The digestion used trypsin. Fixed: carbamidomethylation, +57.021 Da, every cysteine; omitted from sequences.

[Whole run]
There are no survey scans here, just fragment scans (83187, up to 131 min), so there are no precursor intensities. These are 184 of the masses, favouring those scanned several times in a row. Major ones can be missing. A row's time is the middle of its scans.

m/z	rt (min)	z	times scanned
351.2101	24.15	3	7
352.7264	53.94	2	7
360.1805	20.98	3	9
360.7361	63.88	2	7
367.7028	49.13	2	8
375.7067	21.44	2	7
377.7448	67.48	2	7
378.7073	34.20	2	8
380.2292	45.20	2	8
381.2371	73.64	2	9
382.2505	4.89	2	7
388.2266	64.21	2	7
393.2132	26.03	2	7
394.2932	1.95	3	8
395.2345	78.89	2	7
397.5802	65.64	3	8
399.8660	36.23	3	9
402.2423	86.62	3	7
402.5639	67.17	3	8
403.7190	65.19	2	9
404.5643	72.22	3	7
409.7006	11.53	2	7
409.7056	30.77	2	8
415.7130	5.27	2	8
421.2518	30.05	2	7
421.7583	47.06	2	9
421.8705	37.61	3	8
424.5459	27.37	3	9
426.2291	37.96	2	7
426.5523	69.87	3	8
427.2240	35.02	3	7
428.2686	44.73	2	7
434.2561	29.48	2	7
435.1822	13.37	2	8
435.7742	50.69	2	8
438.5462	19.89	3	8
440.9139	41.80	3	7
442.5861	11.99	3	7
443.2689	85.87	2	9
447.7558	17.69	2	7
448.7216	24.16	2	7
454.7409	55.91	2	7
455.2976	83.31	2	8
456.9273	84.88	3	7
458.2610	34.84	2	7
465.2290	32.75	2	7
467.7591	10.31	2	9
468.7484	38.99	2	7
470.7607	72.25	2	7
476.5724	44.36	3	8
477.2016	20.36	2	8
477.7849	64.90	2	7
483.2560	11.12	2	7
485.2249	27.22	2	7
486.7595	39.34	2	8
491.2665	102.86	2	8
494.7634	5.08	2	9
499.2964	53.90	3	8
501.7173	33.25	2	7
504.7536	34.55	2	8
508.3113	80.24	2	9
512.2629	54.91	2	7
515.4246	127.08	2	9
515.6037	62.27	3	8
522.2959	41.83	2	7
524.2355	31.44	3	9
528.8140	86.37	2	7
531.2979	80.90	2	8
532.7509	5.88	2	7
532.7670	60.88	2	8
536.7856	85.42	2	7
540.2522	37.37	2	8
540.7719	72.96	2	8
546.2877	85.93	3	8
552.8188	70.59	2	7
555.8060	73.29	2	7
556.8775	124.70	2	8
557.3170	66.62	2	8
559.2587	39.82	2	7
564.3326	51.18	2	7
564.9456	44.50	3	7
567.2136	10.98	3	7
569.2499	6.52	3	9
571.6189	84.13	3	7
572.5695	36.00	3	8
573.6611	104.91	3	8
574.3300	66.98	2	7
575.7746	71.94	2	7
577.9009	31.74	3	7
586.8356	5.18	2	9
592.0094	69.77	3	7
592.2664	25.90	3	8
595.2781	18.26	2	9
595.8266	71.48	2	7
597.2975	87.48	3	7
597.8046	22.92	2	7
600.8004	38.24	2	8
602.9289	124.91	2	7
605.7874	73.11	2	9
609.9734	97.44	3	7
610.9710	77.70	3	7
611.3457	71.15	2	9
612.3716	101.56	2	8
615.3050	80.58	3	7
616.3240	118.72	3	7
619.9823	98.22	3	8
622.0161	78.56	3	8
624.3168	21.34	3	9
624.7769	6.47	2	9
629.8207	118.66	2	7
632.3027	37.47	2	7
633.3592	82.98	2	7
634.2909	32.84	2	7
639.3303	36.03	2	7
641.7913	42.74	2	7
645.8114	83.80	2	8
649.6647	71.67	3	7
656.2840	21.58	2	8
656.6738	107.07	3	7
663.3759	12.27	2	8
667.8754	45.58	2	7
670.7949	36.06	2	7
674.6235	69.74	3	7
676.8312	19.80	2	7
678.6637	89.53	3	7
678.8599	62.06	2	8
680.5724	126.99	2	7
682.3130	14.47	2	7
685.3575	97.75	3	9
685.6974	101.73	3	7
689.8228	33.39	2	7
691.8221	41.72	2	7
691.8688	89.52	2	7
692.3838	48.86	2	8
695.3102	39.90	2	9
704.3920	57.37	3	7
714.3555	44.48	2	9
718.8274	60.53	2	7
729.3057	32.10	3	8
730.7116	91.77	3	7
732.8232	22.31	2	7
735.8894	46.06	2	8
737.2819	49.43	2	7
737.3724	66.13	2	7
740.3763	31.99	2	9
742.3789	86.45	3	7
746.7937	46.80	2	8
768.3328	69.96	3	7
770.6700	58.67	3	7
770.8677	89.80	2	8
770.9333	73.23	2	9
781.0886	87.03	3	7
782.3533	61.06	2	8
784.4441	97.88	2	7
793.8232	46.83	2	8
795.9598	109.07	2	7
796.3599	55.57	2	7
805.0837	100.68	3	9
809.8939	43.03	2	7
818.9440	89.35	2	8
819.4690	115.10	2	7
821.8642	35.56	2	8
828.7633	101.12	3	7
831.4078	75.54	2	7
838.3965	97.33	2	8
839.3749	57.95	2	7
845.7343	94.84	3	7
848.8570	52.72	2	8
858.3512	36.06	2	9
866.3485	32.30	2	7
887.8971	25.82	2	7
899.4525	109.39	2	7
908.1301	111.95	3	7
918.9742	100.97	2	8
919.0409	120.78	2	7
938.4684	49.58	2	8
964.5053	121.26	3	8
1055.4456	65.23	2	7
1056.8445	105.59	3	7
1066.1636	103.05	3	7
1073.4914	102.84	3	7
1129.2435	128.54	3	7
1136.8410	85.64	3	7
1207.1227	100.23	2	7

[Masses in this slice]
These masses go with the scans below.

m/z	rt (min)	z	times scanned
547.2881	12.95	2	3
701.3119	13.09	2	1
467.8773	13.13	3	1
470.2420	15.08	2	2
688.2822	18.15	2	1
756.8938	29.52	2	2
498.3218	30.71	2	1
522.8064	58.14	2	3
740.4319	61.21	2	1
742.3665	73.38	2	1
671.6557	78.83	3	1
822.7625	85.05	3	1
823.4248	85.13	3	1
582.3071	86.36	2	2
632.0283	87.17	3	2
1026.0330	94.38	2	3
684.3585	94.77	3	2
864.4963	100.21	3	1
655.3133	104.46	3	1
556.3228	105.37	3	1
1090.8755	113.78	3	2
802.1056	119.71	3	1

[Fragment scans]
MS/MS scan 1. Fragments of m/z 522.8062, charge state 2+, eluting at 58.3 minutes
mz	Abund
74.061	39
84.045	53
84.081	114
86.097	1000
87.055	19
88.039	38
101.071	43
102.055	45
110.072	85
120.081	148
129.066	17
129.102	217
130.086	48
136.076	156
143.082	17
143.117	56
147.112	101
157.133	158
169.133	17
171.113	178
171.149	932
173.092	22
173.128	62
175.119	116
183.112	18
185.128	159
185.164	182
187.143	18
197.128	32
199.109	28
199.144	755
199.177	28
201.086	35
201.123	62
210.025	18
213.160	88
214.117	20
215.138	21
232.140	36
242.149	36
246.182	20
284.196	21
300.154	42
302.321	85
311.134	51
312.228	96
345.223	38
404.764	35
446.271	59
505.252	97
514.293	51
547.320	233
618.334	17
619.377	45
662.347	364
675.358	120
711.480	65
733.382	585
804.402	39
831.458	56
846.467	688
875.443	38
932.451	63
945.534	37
Fragment annotation:
74.06 → T immonium
86.10 → L/I immonium
88.04 → D immonium
157.13 → int(IA-CO)
171.15 → a2+
175.12 → y1+
185.13 → int(IA)
185.16 → int(VI-CO)
187.14 → int(TI-CO)
197.13 → int(TI-H2O)
199.14 → b2+
213.16 → int(VI)
215.14 → int(TI)
232.14 → y2+
284.20 → int(VIA)
300.15 → int(IAD)
312.23 → b3+
345.22 → y3+
446.27 → y4+
514.29 → parent-NH3++
547.32 → y5+
662.35 → y6+
733.38 → y7+
846.47 → y8+
945.53 → y9+
Match: VVIADTTIGR, 99%
Likely co-fragmented peptide: LGAEGIGLCR, 2+, precursor 523.28. Ions: b2+ 171.11, b3+ 242.15, y4+ 505.25, y5+ 618.33, y6+ 675.36, y7+ 804.40, y8+ 875.44

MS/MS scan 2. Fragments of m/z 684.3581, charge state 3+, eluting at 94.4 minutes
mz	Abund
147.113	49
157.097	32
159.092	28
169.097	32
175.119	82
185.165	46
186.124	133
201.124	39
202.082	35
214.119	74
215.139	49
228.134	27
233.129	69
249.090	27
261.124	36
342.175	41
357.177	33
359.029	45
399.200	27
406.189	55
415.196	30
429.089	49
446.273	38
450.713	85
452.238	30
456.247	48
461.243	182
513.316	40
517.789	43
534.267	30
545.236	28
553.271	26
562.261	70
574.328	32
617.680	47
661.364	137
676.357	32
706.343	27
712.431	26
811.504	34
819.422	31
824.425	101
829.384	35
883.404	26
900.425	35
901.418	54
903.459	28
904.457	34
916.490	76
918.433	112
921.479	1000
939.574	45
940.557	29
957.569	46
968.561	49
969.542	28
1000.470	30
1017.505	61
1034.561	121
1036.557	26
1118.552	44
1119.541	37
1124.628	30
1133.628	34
Fragment annotation:
175.12 → y1+
186.12 → a2+
201.12 → int(LS)
214.12 → b2+
228.13 → int(VQ)
233.13 → int(YP-CO)
261.12 → int(YP)
342.18 → b3+
357.18 → int(PSTA)
399.20 → b4+
446.27 → y4+
452.24 → y8-H2O++
456.25 → int(PSTAV)
461.24 → y8++
517.79 → y9++
534.27 → a5+
545.24 → b5-NH3+
562.26 → b5+
574.33 → y5+
661.36 → y6+
824.43 → y7+
829.38 → b8-H2O+
900.43 → b9-H2O+
903.46 → y8-H2O+
904.46 → y8-NH3+
918.43 → b9+
921.48 → y8+
1000.47 → b10-NH3+
1017.51 → b10+
1034.56 → y9+
1133.63 → y10+
Match: NVQGYPSTAVLPYSQALSR, 99%

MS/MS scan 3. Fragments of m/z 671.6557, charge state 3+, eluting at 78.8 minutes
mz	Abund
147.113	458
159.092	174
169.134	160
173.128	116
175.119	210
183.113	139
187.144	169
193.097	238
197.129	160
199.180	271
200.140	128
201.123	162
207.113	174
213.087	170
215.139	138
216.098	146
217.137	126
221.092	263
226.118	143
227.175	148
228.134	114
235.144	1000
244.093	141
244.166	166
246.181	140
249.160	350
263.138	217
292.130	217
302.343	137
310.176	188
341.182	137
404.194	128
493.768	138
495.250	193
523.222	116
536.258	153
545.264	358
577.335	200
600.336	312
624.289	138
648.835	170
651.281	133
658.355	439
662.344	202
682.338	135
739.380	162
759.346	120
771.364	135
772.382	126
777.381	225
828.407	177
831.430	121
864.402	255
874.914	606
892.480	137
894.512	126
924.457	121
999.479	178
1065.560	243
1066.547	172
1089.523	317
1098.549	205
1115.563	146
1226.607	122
Fragment annotation:
147.11 → y1+
235.14 → a2+
263.14 → b2+
310.18 → y2+
495.25 → y4+
624.29 → y5+
682.34 → y11++
771.36 → y6+
874.91 → y15++
924.46 → y16++
999.48 → y8+
1098.55 → y9+
1226.61 → y10+
Match: YVGVNDHQVDLFEGQYK isolated at M+2, 98%

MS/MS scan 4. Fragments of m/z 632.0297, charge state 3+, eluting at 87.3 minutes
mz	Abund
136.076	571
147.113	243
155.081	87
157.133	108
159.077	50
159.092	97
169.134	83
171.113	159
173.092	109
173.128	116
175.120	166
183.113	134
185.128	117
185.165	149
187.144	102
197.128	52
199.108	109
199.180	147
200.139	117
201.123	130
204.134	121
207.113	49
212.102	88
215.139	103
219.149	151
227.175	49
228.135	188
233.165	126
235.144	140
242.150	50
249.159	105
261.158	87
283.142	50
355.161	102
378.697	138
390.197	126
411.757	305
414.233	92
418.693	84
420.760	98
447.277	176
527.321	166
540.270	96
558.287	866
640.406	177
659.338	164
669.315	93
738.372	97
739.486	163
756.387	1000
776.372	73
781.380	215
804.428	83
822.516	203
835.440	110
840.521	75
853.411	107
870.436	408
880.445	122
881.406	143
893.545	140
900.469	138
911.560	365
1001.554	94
Fragment annotation:
147.11 → y1+
155.08 → int(TA-H2O)
157.13 → int(AI-CO)
173.09 → int(TA)
173.13 → int(VT-CO)
183.11 → int(VT-H2O)
185.13 → int(AI)
199.11 → b4-NH3++
199.18 → int(LI-CO)
200.14 → int(IN-CO)
201.12 → int(VT)
204.13 → y2+
212.10 → int(NP)
227.18 → int(LI)
228.14 → int(IN)
283.14 → b3-H2O+
355.16 → int(PAGE)
378.70 → y8++
390.20 → y4+
411.76 → b8-H2O++
414.23 → b4+
420.76 → b8++
447.28 → b9-H2O++
527.32 → b5+
540.27 → y6-H2O+
558.29 → y6+
640.41 → b6+
659.34 → y7+
738.37 → y8-H2O+
756.39 → y8+
822.52 → b8-H2O+
840.52 → b8+
853.41 → y9-NH3+
870.44 → y9+
893.55 → b9-H2O+
911.56 → b9+
Match: DGKLILVTAINPTPAGEGK, 99%

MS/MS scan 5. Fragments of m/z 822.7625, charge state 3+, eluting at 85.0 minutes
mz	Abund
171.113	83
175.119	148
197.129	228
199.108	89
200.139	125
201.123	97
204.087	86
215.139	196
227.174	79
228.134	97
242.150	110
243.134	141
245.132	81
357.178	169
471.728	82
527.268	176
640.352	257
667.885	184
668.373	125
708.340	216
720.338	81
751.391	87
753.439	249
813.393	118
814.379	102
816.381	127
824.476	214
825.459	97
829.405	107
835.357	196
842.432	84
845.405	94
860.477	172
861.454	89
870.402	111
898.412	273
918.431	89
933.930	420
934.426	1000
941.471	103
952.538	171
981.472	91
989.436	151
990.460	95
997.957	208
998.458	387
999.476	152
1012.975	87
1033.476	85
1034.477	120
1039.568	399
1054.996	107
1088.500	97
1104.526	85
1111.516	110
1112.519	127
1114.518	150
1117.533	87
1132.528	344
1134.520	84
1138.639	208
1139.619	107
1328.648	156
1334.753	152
Fragment annotation:
175.12 → y1+
527.27 → y4+
640.35 → y5+
667.89 → y12++
753.44 → y6+
813.39 → b15-NH3++
824.48 → y7+
835.36 → b7+
934.43 → b8+
952.54 → y8+
1039.57 → y9+
1104.53 → a10+
1114.52 → b10-H2O+
1132.53 → b10+
1138.64 → y10+
1328.65 → b12+
1334.75 → y12+
Match: VDSRDDFVPTPVVSQAILTHNR, 99%

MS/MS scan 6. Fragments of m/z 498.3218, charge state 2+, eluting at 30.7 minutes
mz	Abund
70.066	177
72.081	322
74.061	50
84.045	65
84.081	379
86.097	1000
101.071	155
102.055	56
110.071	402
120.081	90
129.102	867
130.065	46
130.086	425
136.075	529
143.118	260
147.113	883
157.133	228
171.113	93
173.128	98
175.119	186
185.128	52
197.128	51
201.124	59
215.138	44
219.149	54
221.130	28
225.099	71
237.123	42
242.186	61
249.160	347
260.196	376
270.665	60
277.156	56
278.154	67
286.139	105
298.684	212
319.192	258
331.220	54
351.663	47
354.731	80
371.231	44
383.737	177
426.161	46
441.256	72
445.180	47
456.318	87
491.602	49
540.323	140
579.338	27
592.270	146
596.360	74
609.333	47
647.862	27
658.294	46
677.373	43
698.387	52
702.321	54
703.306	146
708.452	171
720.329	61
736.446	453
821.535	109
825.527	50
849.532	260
Fragment annotation:
70.07 → P immonium
72.08 → V immonium
84.08 → K-NH3 immonium
86.10 → L/I immonium
129.10 → y1-H2O+
130.09 → y1-NH3+
143.12 → a2+
147.11 → y1+
171.11 → b2+
197.13 → int(VP)
221.13 → b4++
242.19 → y2-H2O+
260.20 → y2+
270.67 → b5++
319.19 → b6++
441.26 → b4+
456.32 → y4+
540.32 → b5+
708.45 → a7+
736.45 → b7+
821.54 → a8+
825.53 → y7+
849.53 → b8+
Match: AVNRVPVLK, 95%

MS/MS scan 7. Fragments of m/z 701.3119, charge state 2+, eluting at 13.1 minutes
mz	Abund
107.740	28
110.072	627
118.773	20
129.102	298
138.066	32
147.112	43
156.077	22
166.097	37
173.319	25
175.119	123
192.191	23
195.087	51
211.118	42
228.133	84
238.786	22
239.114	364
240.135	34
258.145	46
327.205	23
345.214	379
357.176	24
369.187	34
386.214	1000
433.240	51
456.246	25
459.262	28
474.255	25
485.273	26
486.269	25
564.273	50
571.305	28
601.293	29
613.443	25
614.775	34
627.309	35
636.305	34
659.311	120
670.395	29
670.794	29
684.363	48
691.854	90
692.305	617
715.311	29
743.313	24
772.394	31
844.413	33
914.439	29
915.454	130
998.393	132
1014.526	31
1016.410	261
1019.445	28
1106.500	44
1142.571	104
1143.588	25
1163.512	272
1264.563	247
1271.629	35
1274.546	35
Fragment annotation:
110.07 → H immonium
175.12 → y1+
211.12 → a2+
239.11 → b2+
369.19 → y3-NH3+
386.21 → y3+
659.31 → y6+
692.31 → parent-H2O++
743.31 → b7+
772.39 → y7+
998.39 → b10-H2O+
1016.41 → b10+
1019.45 → y9+
1106.50 → y10+
1163.51 → y11+
1264.56 → y12+
Match: HTGSSCIGTDPNR, 99%

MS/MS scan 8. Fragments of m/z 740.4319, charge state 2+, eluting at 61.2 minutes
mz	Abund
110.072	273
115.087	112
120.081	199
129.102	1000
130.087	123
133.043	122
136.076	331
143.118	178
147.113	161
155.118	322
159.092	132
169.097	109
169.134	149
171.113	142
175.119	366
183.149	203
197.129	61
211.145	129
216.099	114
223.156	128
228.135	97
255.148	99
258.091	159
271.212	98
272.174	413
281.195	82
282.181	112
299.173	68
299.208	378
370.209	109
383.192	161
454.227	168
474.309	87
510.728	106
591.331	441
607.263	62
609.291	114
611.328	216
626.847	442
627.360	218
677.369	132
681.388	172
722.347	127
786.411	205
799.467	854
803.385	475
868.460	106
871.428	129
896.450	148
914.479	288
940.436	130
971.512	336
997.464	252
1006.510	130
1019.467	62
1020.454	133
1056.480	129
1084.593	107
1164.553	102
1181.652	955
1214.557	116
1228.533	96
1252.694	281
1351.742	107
Fragment annotation:
175.12 → y1+
211.15 → b2-NH3+
271.21 → a3+
281.20 → b3-H2O+
282.18 → b3-NH3+
299.21 → b3+
383.19 → int(PLGD)
474.31 → y4+
591.33 → y11++
626.85 → y12++
681.39 → b7+
799.47 → y7+
914.48 → y8+
971.51 → y9+
1084.59 → y10+
1181.65 → y11+
1252.69 → y12+
1351.74 → y13+
Match: KVAPLGDPVEVTVR, 99%

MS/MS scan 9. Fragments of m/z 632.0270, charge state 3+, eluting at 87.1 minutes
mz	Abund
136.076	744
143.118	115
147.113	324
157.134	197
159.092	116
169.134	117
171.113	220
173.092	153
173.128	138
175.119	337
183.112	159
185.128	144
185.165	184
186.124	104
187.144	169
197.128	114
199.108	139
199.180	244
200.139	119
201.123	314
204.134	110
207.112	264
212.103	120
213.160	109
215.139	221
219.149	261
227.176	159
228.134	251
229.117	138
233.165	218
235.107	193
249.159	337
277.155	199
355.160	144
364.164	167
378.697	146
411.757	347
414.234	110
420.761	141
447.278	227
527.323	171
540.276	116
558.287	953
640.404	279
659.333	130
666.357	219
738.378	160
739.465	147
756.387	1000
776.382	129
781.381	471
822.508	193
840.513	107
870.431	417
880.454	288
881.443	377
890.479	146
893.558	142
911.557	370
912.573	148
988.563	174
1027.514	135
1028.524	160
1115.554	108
Same precursor as scan 4 and at about the same time. Shared peaks include that scan's b9+, y1+, y2+, y6+, y7+, y8+, y8++ and y9+.
Fragment annotation:
147.11 → y1+
186.12 → y2-H2O+
199.11 → b4-NH3++
204.13 → y2+
355.16 → int(PAGE)
378.70 → y8++
411.76 → b8-H2O++
414.23 → b4+
420.76 → b8++
447.28 → b9-H2O++
527.32 → b5+
540.28 → y6-H2O+
558.29 → y6+
640.40 → b6+
659.33 → y7+
738.38 → y8-H2O+
739.47 → b7+
756.39 → y8+
822.51 → b8-H2O+
840.51 → b8+
870.43 → y9+
911.56 → b9+
Match: DGKLILVTAINPTPAGEGK, 99%

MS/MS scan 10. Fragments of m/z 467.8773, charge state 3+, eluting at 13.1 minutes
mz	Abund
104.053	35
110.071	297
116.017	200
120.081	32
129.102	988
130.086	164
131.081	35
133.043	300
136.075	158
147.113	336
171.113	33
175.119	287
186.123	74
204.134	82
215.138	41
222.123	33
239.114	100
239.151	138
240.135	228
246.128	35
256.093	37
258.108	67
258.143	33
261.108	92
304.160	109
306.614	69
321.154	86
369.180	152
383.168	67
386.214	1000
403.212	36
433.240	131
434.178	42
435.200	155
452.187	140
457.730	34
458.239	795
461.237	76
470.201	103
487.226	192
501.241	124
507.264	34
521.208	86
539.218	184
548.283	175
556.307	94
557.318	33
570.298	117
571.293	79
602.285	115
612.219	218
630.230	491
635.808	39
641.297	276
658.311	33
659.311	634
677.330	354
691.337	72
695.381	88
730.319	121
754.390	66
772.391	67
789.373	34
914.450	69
Same neutral mass as scan 7, in a different charge state and at about the same time. Shared peaks include that scan's b2+, y1+, y3+, y6+ and y7+.
Fragment annotation:
110.07 → H immonium
133.04 → C(cam) immonium
175.12 → y1+
239.11 → b2+
306.61 → b6-H2O++
321.15 → y6-H2O++
383.17 → b4+
386.21 → y3+
452.19 → b5-H2O+
470.20 → b5+
501.24 → y4+
602.29 → y5+
612.22 → b6-H2O+
630.23 → b6+
641.30 → y6-H2O+
659.31 → y6+
754.39 → y7-H2O+
772.39 → y7+
Match: HTGSSCIGTDPNR, 99%

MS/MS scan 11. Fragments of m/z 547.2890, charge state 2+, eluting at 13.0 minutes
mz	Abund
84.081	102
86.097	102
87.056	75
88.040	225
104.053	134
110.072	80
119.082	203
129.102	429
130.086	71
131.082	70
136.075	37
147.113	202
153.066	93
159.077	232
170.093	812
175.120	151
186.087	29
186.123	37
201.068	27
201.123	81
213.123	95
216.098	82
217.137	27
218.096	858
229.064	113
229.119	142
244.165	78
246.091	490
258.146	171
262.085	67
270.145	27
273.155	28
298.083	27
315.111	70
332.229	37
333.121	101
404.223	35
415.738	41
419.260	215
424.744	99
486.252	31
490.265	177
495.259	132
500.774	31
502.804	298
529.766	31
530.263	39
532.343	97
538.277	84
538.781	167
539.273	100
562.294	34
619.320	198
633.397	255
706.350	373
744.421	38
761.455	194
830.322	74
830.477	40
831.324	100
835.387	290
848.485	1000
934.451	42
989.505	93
Fragment annotation:
84.08 → K-NH3 immonium
86.10 → L/I immonium
87.06 → a1+
104.05 → M immonium
129.10 → y1-H2O+
130.09 → y1-NH3+
147.11 → y1+
186.12 → int(GK)
201.12 → int(IS)
216.10 → int(SQ)
218.10 → a2+
229.06 → b2-NH3+
246.09 → b2+
273.16 → int(SGK)
315.11 → b3-H2O+
332.23 → y3+
333.12 → b3+
415.74 → y8-H2O++
419.26 → y4+
424.74 → y8++
490.27 → y9++
532.34 → y5+
538.28 → parent-H2O++
538.78 → parent-NH3++
633.40 → y6+
744.42 → y7-NH3+
761.46 → y7+
830.48 → y8-H2O+
848.49 → y8+
Match: NMSQTISGKK, 99%
Likely co-fragmented peptide: SAVESGSAAASR, 2+, precursor 546.77. Ions: b2+ 159.08, y1+ 175.12, b3+ 258.15, y4+ 404.22, y6+ 562.29, y7+ 619.32, y8+ 706.35, y9+ 835.39

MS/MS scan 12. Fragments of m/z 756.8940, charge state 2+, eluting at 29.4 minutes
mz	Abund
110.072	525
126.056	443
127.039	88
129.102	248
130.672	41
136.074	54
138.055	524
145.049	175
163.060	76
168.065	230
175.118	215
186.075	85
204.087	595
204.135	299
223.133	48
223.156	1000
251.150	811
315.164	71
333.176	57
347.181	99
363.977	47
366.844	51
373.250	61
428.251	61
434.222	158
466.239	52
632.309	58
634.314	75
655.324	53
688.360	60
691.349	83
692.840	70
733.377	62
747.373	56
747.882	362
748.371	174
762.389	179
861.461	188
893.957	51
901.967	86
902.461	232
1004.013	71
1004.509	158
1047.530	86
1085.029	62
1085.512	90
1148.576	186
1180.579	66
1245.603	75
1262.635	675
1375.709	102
Fragment annotation:
110.07 → H immonium
129.10 → y1-H2O+
204.14 → y2+
223.16 → a2+
251.15 → b2+
315.16 → y3-H2O+
333.18 → y3+
347.18 → b3-H2O+
428.25 → int(VAEK)
434.22 → y4+
466.24 → b4+
634.31 → b5-H2O+
655.32 → b11++
688.36 → y12++
691.35 → y6+
733.38 → b6-H2O+
747.88 → parent-H2O++
748.37 → parent-NH3++
762.39 → y7+
861.46 → y8+
1047.53 → y9+
1148.58 → y10+
1245.60 → y11-NH3+
1262.64 → y11+
1375.71 → y12+
Match: HINTWVAEKTEGK, 99%

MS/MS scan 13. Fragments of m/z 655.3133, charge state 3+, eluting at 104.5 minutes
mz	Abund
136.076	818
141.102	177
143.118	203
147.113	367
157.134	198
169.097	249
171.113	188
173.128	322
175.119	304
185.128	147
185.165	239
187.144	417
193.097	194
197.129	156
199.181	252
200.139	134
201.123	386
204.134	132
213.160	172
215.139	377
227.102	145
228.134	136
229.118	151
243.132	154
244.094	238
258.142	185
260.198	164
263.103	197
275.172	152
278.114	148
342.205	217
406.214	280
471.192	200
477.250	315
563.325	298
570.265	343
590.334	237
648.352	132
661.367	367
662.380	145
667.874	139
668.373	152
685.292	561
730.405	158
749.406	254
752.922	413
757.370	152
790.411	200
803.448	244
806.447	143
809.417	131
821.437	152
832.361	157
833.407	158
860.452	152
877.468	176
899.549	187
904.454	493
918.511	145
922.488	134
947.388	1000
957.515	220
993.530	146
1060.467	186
Fragment annotation:
147.11 → y1+
227.10 → b4-H2O++
258.14 → y2-NH3+
275.17 → y2+
406.21 → y3+
471.19 → b4+
477.25 → y4+
570.27 → b5+
590.33 → y5+
661.37 → y6+
685.29 → b6+
790.41 → y7+
832.36 → b7+
904.45 → y8+
947.39 → b8+
1060.47 → b9+
Match: HGEFVDFDINEALAMQK, 99%

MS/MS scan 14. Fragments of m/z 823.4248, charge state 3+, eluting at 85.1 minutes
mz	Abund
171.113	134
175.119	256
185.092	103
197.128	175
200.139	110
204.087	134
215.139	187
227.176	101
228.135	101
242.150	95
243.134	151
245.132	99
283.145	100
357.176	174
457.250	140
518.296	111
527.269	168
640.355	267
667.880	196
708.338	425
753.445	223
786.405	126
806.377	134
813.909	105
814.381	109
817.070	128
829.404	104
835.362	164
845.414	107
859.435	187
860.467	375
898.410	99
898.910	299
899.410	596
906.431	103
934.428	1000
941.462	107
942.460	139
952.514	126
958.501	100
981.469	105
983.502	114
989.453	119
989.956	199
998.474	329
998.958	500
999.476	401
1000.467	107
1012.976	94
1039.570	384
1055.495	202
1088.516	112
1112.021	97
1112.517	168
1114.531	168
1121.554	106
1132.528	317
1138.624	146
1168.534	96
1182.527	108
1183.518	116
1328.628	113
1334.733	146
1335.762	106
Fragment annotation:
175.12 → y1+
527.27 → y4+
640.36 → y5+
667.88 → y12++
753.45 → y6+
835.36 → b7+
906.43 → a8+
934.43 → b8+
952.51 → y8+
1039.57 → y9+
1114.53 → b10-H2O+
1132.53 → b10+
1138.62 → y10+
1328.63 → b12+
1334.73 → y12+
Match: VDSRDDFVPTPVVSQAILTHNR isolated at M+2, 90%

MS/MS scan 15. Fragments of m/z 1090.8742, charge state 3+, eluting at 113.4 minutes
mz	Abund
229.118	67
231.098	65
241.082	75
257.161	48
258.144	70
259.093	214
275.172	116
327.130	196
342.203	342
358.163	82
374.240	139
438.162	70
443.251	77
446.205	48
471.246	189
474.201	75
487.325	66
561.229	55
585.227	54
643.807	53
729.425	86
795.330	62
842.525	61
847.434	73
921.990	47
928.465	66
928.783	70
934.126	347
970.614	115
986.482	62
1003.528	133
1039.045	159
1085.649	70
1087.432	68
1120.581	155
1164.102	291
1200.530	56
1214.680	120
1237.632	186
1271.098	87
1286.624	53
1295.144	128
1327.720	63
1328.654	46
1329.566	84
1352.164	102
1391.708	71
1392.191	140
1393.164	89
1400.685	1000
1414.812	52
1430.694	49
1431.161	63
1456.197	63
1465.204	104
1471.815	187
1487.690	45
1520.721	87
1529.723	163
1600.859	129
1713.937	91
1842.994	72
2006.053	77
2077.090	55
Fragment annotation:
229.12 → int(VE)
231.10 → int(EE-CO)
241.08 → int(EE-H2O)
257.16 → y2-H2O+
258.14 → y2-NH3+
259.09 → int(EE)
275.17 → y2+
327.13 → int(PND)
342.20 → b3+
358.16 → int(VEE)
374.24 → y3+
443.25 → a4+
471.25 → b4+
474.20 → int(PNDF)
487.33 → y4+
561.23 → int(PNDFS)
729.43 → y6+
921.99 → y16++
970.61 → y8+
1003.53 → y17++
1039.05 → y18++
1120.58 → y19++
1164.10 → y20++
1214.68 → y10+
1237.63 → y21++
1286.62 → y22-NH3++
1295.14 → y22++
1352.16 → y23++
1392.19 → y24-NH3++
1400.69 → y24++
1456.20 → y25-H2O++
1465.20 → y25++
1471.82 → y13+
1520.72 → y26-H2O++
1529.72 → y26++
1600.86 → y14+
1713.94 → y15+
1842.99 → y16+
2006.05 → y17+
2077.09 → y18+
Match: LVEEPNDFSYAYELEGSIEDKLNQIVQK, 99%

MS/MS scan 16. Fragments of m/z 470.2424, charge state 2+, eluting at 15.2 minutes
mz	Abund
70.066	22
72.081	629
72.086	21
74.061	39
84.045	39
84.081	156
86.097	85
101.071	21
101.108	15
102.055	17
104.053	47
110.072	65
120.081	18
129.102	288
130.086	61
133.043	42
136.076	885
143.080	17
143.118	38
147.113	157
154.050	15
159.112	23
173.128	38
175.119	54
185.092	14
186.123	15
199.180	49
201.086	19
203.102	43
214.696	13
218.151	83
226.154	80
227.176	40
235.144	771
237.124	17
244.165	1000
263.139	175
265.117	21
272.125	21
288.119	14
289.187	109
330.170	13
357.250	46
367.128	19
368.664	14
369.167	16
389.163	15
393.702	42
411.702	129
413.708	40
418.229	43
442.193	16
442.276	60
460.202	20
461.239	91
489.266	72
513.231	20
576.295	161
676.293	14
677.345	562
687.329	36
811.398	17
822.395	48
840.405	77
Fragment annotation:
72.08 → V immonium
74.06 → T immonium
84.05 → E-H2O immonium
84.08 → K-NH3 immonium
101.11 → K immonium
102.06 → E immonium
129.10 → y1-H2O+
130.09 → y1-NH3+
136.08 → Y immonium
143.08 → int(AA)
147.11 → y1+
201.09 → int(AE)
218.15 → y2+
235.14 → a2+
237.12 → int(YT-CO)
263.14 → b2+
265.12 → int(YT)
272.13 → int(AEA)
288.12 → int(SAE)
289.19 → y3+
330.17 → y7-H2O++
389.16 → int(TSAE)
411.70 → y8-H2O++
418.23 → y4+
461.24 → parent-H2O++
489.27 → y5+
576.30 → y6+
677.35 → y7+
822.40 → y8-H2O+
840.41 → y8+
Match: VYTSAEAAK, 99%

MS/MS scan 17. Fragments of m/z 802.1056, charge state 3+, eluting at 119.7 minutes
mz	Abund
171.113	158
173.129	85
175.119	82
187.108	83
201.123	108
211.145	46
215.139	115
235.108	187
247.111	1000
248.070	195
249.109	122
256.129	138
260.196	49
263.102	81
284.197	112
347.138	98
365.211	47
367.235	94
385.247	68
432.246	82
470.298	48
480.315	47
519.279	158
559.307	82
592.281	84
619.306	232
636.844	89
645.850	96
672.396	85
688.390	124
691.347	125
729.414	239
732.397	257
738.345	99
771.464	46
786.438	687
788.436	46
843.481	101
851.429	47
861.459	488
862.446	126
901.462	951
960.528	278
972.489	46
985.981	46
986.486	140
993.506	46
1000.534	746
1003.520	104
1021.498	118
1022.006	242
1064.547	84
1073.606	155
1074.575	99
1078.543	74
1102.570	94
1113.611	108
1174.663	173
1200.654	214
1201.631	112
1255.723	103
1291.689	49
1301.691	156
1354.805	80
Fragment annotation:
173.13 → int(SI-CO)
201.12 → int(SI)
211.15 → int(PI)
215.14 → int(IT)
235.11 → a2+
263.10 → b2+
365.21 → y7++
432.25 → y4+
470.30 → int(KEVI)
519.28 → y5+
619.31 → b5+
636.84 → b11-H2O++
645.85 → b11++
729.41 → y7+
732.40 → b6+
786.44 → y8+
901.46 → y9+
972.49 → b8-NH3+
1000.53 → y10+
1113.61 → y11+
1200.65 → y12+
1301.69 → y13+
Match: DFKEVIKEITSIVDGPISGEVK isolated at M+1, 99%

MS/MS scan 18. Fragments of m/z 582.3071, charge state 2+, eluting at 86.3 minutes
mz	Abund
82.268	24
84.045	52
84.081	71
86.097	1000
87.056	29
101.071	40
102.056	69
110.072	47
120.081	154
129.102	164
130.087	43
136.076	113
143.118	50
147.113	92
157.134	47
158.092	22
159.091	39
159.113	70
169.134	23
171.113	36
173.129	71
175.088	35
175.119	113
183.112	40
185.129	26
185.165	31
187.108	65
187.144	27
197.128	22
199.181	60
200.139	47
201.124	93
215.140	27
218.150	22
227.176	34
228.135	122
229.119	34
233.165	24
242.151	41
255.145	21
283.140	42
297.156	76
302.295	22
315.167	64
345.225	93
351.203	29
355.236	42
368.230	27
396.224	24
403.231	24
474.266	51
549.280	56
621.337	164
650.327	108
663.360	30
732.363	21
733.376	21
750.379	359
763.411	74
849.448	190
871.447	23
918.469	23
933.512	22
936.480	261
Fragment annotation:
84.05 → E-H2O immonium
86.10 → L/I immonium
87.06 → a2+
102.06 → E immonium
120.08 → F immonium
143.12 → int(GL-CO)
158.09 → y1-NH3+
159.11 → int(SV-CO)
171.11 → int(GL)
173.13 → int(LS-CO)
175.12 → y1+
183.11 → int(LS-H2O)
187.11 → int(SV)
200.14 → a3+
201.12 → int(LS)
228.14 → b3+
229.12 → int(VE)
297.16 → b4-H2O+
315.17 → b4+
345.23 → y3+
396.22 → b5-H2O+
474.27 → y4+
621.34 → y5+
732.36 → y6-H2O+
750.38 → y6+
849.45 → y7+
918.47 → y8-H2O+
936.48 → y8+
Match: GGLSVEFEGLR, 99%

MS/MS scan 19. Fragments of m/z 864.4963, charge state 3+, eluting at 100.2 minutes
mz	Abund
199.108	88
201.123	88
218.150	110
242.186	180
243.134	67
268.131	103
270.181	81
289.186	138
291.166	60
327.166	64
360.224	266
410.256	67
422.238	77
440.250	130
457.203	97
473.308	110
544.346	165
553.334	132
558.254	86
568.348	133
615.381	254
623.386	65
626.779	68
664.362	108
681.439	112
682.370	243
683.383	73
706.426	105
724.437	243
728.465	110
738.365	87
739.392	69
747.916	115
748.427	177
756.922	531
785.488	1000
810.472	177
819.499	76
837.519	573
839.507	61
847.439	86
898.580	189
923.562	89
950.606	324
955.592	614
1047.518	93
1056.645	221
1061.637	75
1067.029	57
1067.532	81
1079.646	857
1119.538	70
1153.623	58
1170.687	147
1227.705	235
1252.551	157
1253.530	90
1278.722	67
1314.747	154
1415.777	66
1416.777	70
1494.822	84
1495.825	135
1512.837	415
Fragment annotation:
199.11 → int(PT)
201.12 → y2-NH3+
218.15 → y2+
242.19 → a3+
243.13 → int(IE)
270.18 → b3+
289.19 → y3+
327.17 → int(PGAT)
360.22 → y4+
410.26 → b9-H2O++
440.25 → int(PGATI)
457.20 → int(PTSGN)
473.31 → y5+
544.35 → y6+
553.33 → int(PGATII)
558.25 → int(PTSGNT)
615.38 → y7+
623.39 → b7+
706.43 → b8-H2O+
724.44 → b8+
728.47 → y8+
747.92 → y17-H2O++
756.92 → y17++
785.49 → y9+
837.52 → b9+
898.58 → y10+
950.61 → b10+
955.59 → y11+
1056.65 → y12+
1061.64 → b11-H2O+
1079.65 → b11+
1170.69 → y13+
1227.71 → y14+
1314.75 → y15+
1415.78 → y16+
1416.78 → y16+ isotope
1494.82 → y17-H2O+
1495.83 → y17-H2O+ isotope
1512.84 → y17+
Match: GVLKPGATIIEPTSGNTGIGLAAIAAAK, 99%

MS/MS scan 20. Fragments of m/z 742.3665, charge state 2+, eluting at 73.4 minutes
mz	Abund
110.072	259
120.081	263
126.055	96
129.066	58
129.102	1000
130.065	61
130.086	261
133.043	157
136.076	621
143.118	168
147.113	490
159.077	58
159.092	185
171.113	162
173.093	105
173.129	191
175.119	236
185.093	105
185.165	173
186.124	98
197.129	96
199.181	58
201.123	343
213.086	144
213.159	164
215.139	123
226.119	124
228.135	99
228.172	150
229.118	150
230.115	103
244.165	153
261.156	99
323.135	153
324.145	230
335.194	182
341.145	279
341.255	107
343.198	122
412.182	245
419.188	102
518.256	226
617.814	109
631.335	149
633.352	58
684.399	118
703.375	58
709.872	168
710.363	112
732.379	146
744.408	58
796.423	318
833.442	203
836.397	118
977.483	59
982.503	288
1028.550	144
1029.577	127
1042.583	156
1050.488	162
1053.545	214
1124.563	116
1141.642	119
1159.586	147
Fragment annotation:
129.10 → y1-H2O+
130.09 → y1-NH3+
136.08 → Y immonium
147.11 → y1+
159.09 → W immonium
213.09 → b2-H2O+
335.19 → y3+
341.15 → b3-H2O+
412.18 → b4-H2O+
617.81 → y11-H2O++
633.35 → y6+
796.42 → y7+
982.50 → y8+
1053.55 → y9+
1124.56 → y10+
Match: ETQAAWYQAVTSK isolated at M+1, 99%

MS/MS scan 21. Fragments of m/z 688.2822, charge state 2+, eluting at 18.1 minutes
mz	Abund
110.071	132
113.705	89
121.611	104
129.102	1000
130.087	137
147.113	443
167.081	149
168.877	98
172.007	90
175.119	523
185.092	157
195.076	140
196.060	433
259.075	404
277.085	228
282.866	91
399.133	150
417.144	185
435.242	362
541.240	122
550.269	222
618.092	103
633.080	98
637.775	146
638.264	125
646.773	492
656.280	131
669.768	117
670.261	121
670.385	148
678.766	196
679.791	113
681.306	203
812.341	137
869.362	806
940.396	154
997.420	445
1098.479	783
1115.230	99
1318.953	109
Fragment annotation:
129.10 → y1-H2O+
130.09 → y1-NH3+
147.11 → y1+
259.08 → b2-H2O+
277.09 → b2+
417.14 → b4-H2O+
435.24 → y3+
550.27 → y4+
678.77 → parent-H2O++
681.31 → y5+
812.34 → y6+
869.36 → y7+
940.40 → y8+
997.42 → y9+
1098.48 → y10+
Match: EM(+15.99)TGAGMMDCKK isolated at M+1, 99%

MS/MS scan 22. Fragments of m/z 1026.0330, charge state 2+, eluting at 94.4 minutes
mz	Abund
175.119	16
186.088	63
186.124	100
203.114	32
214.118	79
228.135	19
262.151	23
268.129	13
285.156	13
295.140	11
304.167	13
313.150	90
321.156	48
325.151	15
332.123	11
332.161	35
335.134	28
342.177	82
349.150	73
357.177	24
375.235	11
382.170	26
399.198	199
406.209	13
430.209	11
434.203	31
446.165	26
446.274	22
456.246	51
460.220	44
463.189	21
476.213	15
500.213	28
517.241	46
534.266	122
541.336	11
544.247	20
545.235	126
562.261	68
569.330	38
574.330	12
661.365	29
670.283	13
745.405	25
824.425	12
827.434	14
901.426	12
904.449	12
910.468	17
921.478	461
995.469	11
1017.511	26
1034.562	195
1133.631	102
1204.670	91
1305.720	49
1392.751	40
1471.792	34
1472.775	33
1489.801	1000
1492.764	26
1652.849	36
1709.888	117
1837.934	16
The same neutral mass as scan 2, in a different charge state and at about the same time. Shared peaks include that scan's y1+, y4+, y5+, y6+, y7+, y8+, y9+ and y10+.
Fragment annotation:
175.12 → y1+
186.09 → int(QG)
186.12 → a2+
214.12 → b2+
228.14 → int(VQ)
262.15 → y2+
285.16 → int(VQG)
325.15 → b3-NH3+
342.18 → b3+
349.15 → int(QGY)
357.18 → int(PSTA)
375.24 → y3+
382.17 → b4-NH3+
399.20 → b4+
446.27 → y4+
456.25 → int(PSTAV)
476.21 → int(PYSQ)
534.27 → a5+
544.25 → b5-H2O+
545.24 → b5-NH3+
562.26 → b5+
569.33 → int(PSTAVL)
574.33 → y5+
661.37 → y6+
745.41 → y14++
824.43 → y7+
904.45 → y8-NH3+
910.47 → y17-H2O++
921.48 → y8+
1034.56 → y9+
1133.63 → y10+
1204.67 → y11+
1305.72 → y12+
1392.75 → y13+
1471.79 → y14-H2O+
1472.78 → y14-NH3+
1489.80 → y14+
1652.85 → y15+
1709.89 → y16+
1837.93 → y17+
Match: NVQGYPSTAVLPYSQALSR, 99%

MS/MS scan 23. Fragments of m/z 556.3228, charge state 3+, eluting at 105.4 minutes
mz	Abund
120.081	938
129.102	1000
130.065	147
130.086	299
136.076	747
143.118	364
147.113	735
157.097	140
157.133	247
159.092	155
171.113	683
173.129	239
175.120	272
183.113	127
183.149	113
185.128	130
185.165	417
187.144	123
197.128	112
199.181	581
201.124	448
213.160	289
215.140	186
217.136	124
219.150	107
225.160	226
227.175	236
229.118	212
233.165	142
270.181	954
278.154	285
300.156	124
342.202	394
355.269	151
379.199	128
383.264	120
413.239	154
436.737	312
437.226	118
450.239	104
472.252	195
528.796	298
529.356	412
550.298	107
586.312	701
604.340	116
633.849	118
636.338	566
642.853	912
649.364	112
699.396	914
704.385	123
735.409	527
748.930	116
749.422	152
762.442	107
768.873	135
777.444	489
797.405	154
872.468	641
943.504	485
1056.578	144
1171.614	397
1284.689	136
Fragment annotation:
129.10 → y1-H2O+
130.09 → y1-NH3+
143.12 → a2+
147.11 → y1+
157.10 → int(GV)
157.13 → int(LA-CO)
171.11 → b2+
185.13 → int(LA)
185.17 → int(VL-CO)
199.18 → int(LI-CO)
201.12 → int(ID-CO)
213.16 → int(VL)
227.18 → int(LI)
229.12 → int(ID)
270.18 → b3+
278.15 → y2+
300.16 → int(DLA)
342.20 → int(LID)
355.27 → a4+
379.20 → y3+
383.26 → b4+
413.24 → int(IDLA)
436.74 → y8++
450.24 → y4+
472.25 → y9++
528.80 → y10++
586.31 → y11++
633.85 → y12-H2O++
636.34 → y6+
642.85 → y12++
699.40 → y13++
735.41 → y7+
748.93 → y14++
777.44 → y15++
872.47 → y8+
943.50 → y9+
1056.58 → y10+
1171.61 → y11+
1284.69 → y12+
Match: LGVLIDLAHVSVATMK, 99%

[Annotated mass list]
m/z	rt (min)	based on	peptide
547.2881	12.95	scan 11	NMSQTISGKK
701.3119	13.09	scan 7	HTGSSCIGTDPNR
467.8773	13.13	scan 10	HTGSSCIGTDPNR
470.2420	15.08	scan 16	VYTSAEAAK
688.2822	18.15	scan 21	EM(+15.99)TGAGMMDCKK isolated at M+1
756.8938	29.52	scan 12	HINTWVAEKTEGK
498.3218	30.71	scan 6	AVNRVPVLK
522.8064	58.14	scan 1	VVIADTTIGR
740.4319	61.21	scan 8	KVAPLGDPVEVTVR
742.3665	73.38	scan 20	ETQAAWYQAVTSK isolated at M+1
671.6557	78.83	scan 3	YVGVNDHQVDLFEGQYK isolated at M+2
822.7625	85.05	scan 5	VDSRDDFVPTPVVSQAILTHNR
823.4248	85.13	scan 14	VDSRDDFVPTPVVSQAILTHNR isolated at M+2
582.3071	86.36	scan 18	GGLSVEFEGLR
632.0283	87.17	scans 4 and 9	DGKLILVTAINPTPAGEGK
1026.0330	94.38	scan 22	NVQGYPSTAVLPYSQALSR
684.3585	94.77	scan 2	NVQGYPSTAVLPYSQALSR
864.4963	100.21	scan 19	GVLKPGATIIEPTSGNTGIGLAAIAAAK
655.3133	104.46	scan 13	HGEFVDFDINEALAMQK
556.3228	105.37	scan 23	LGVLIDLAHVSVATMK
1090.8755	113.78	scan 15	LVEEPNDFSYAYELEGSIEDKLNQIVQK
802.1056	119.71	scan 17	DFKEVIKEITSIVDGPISGEVK isolated at M+1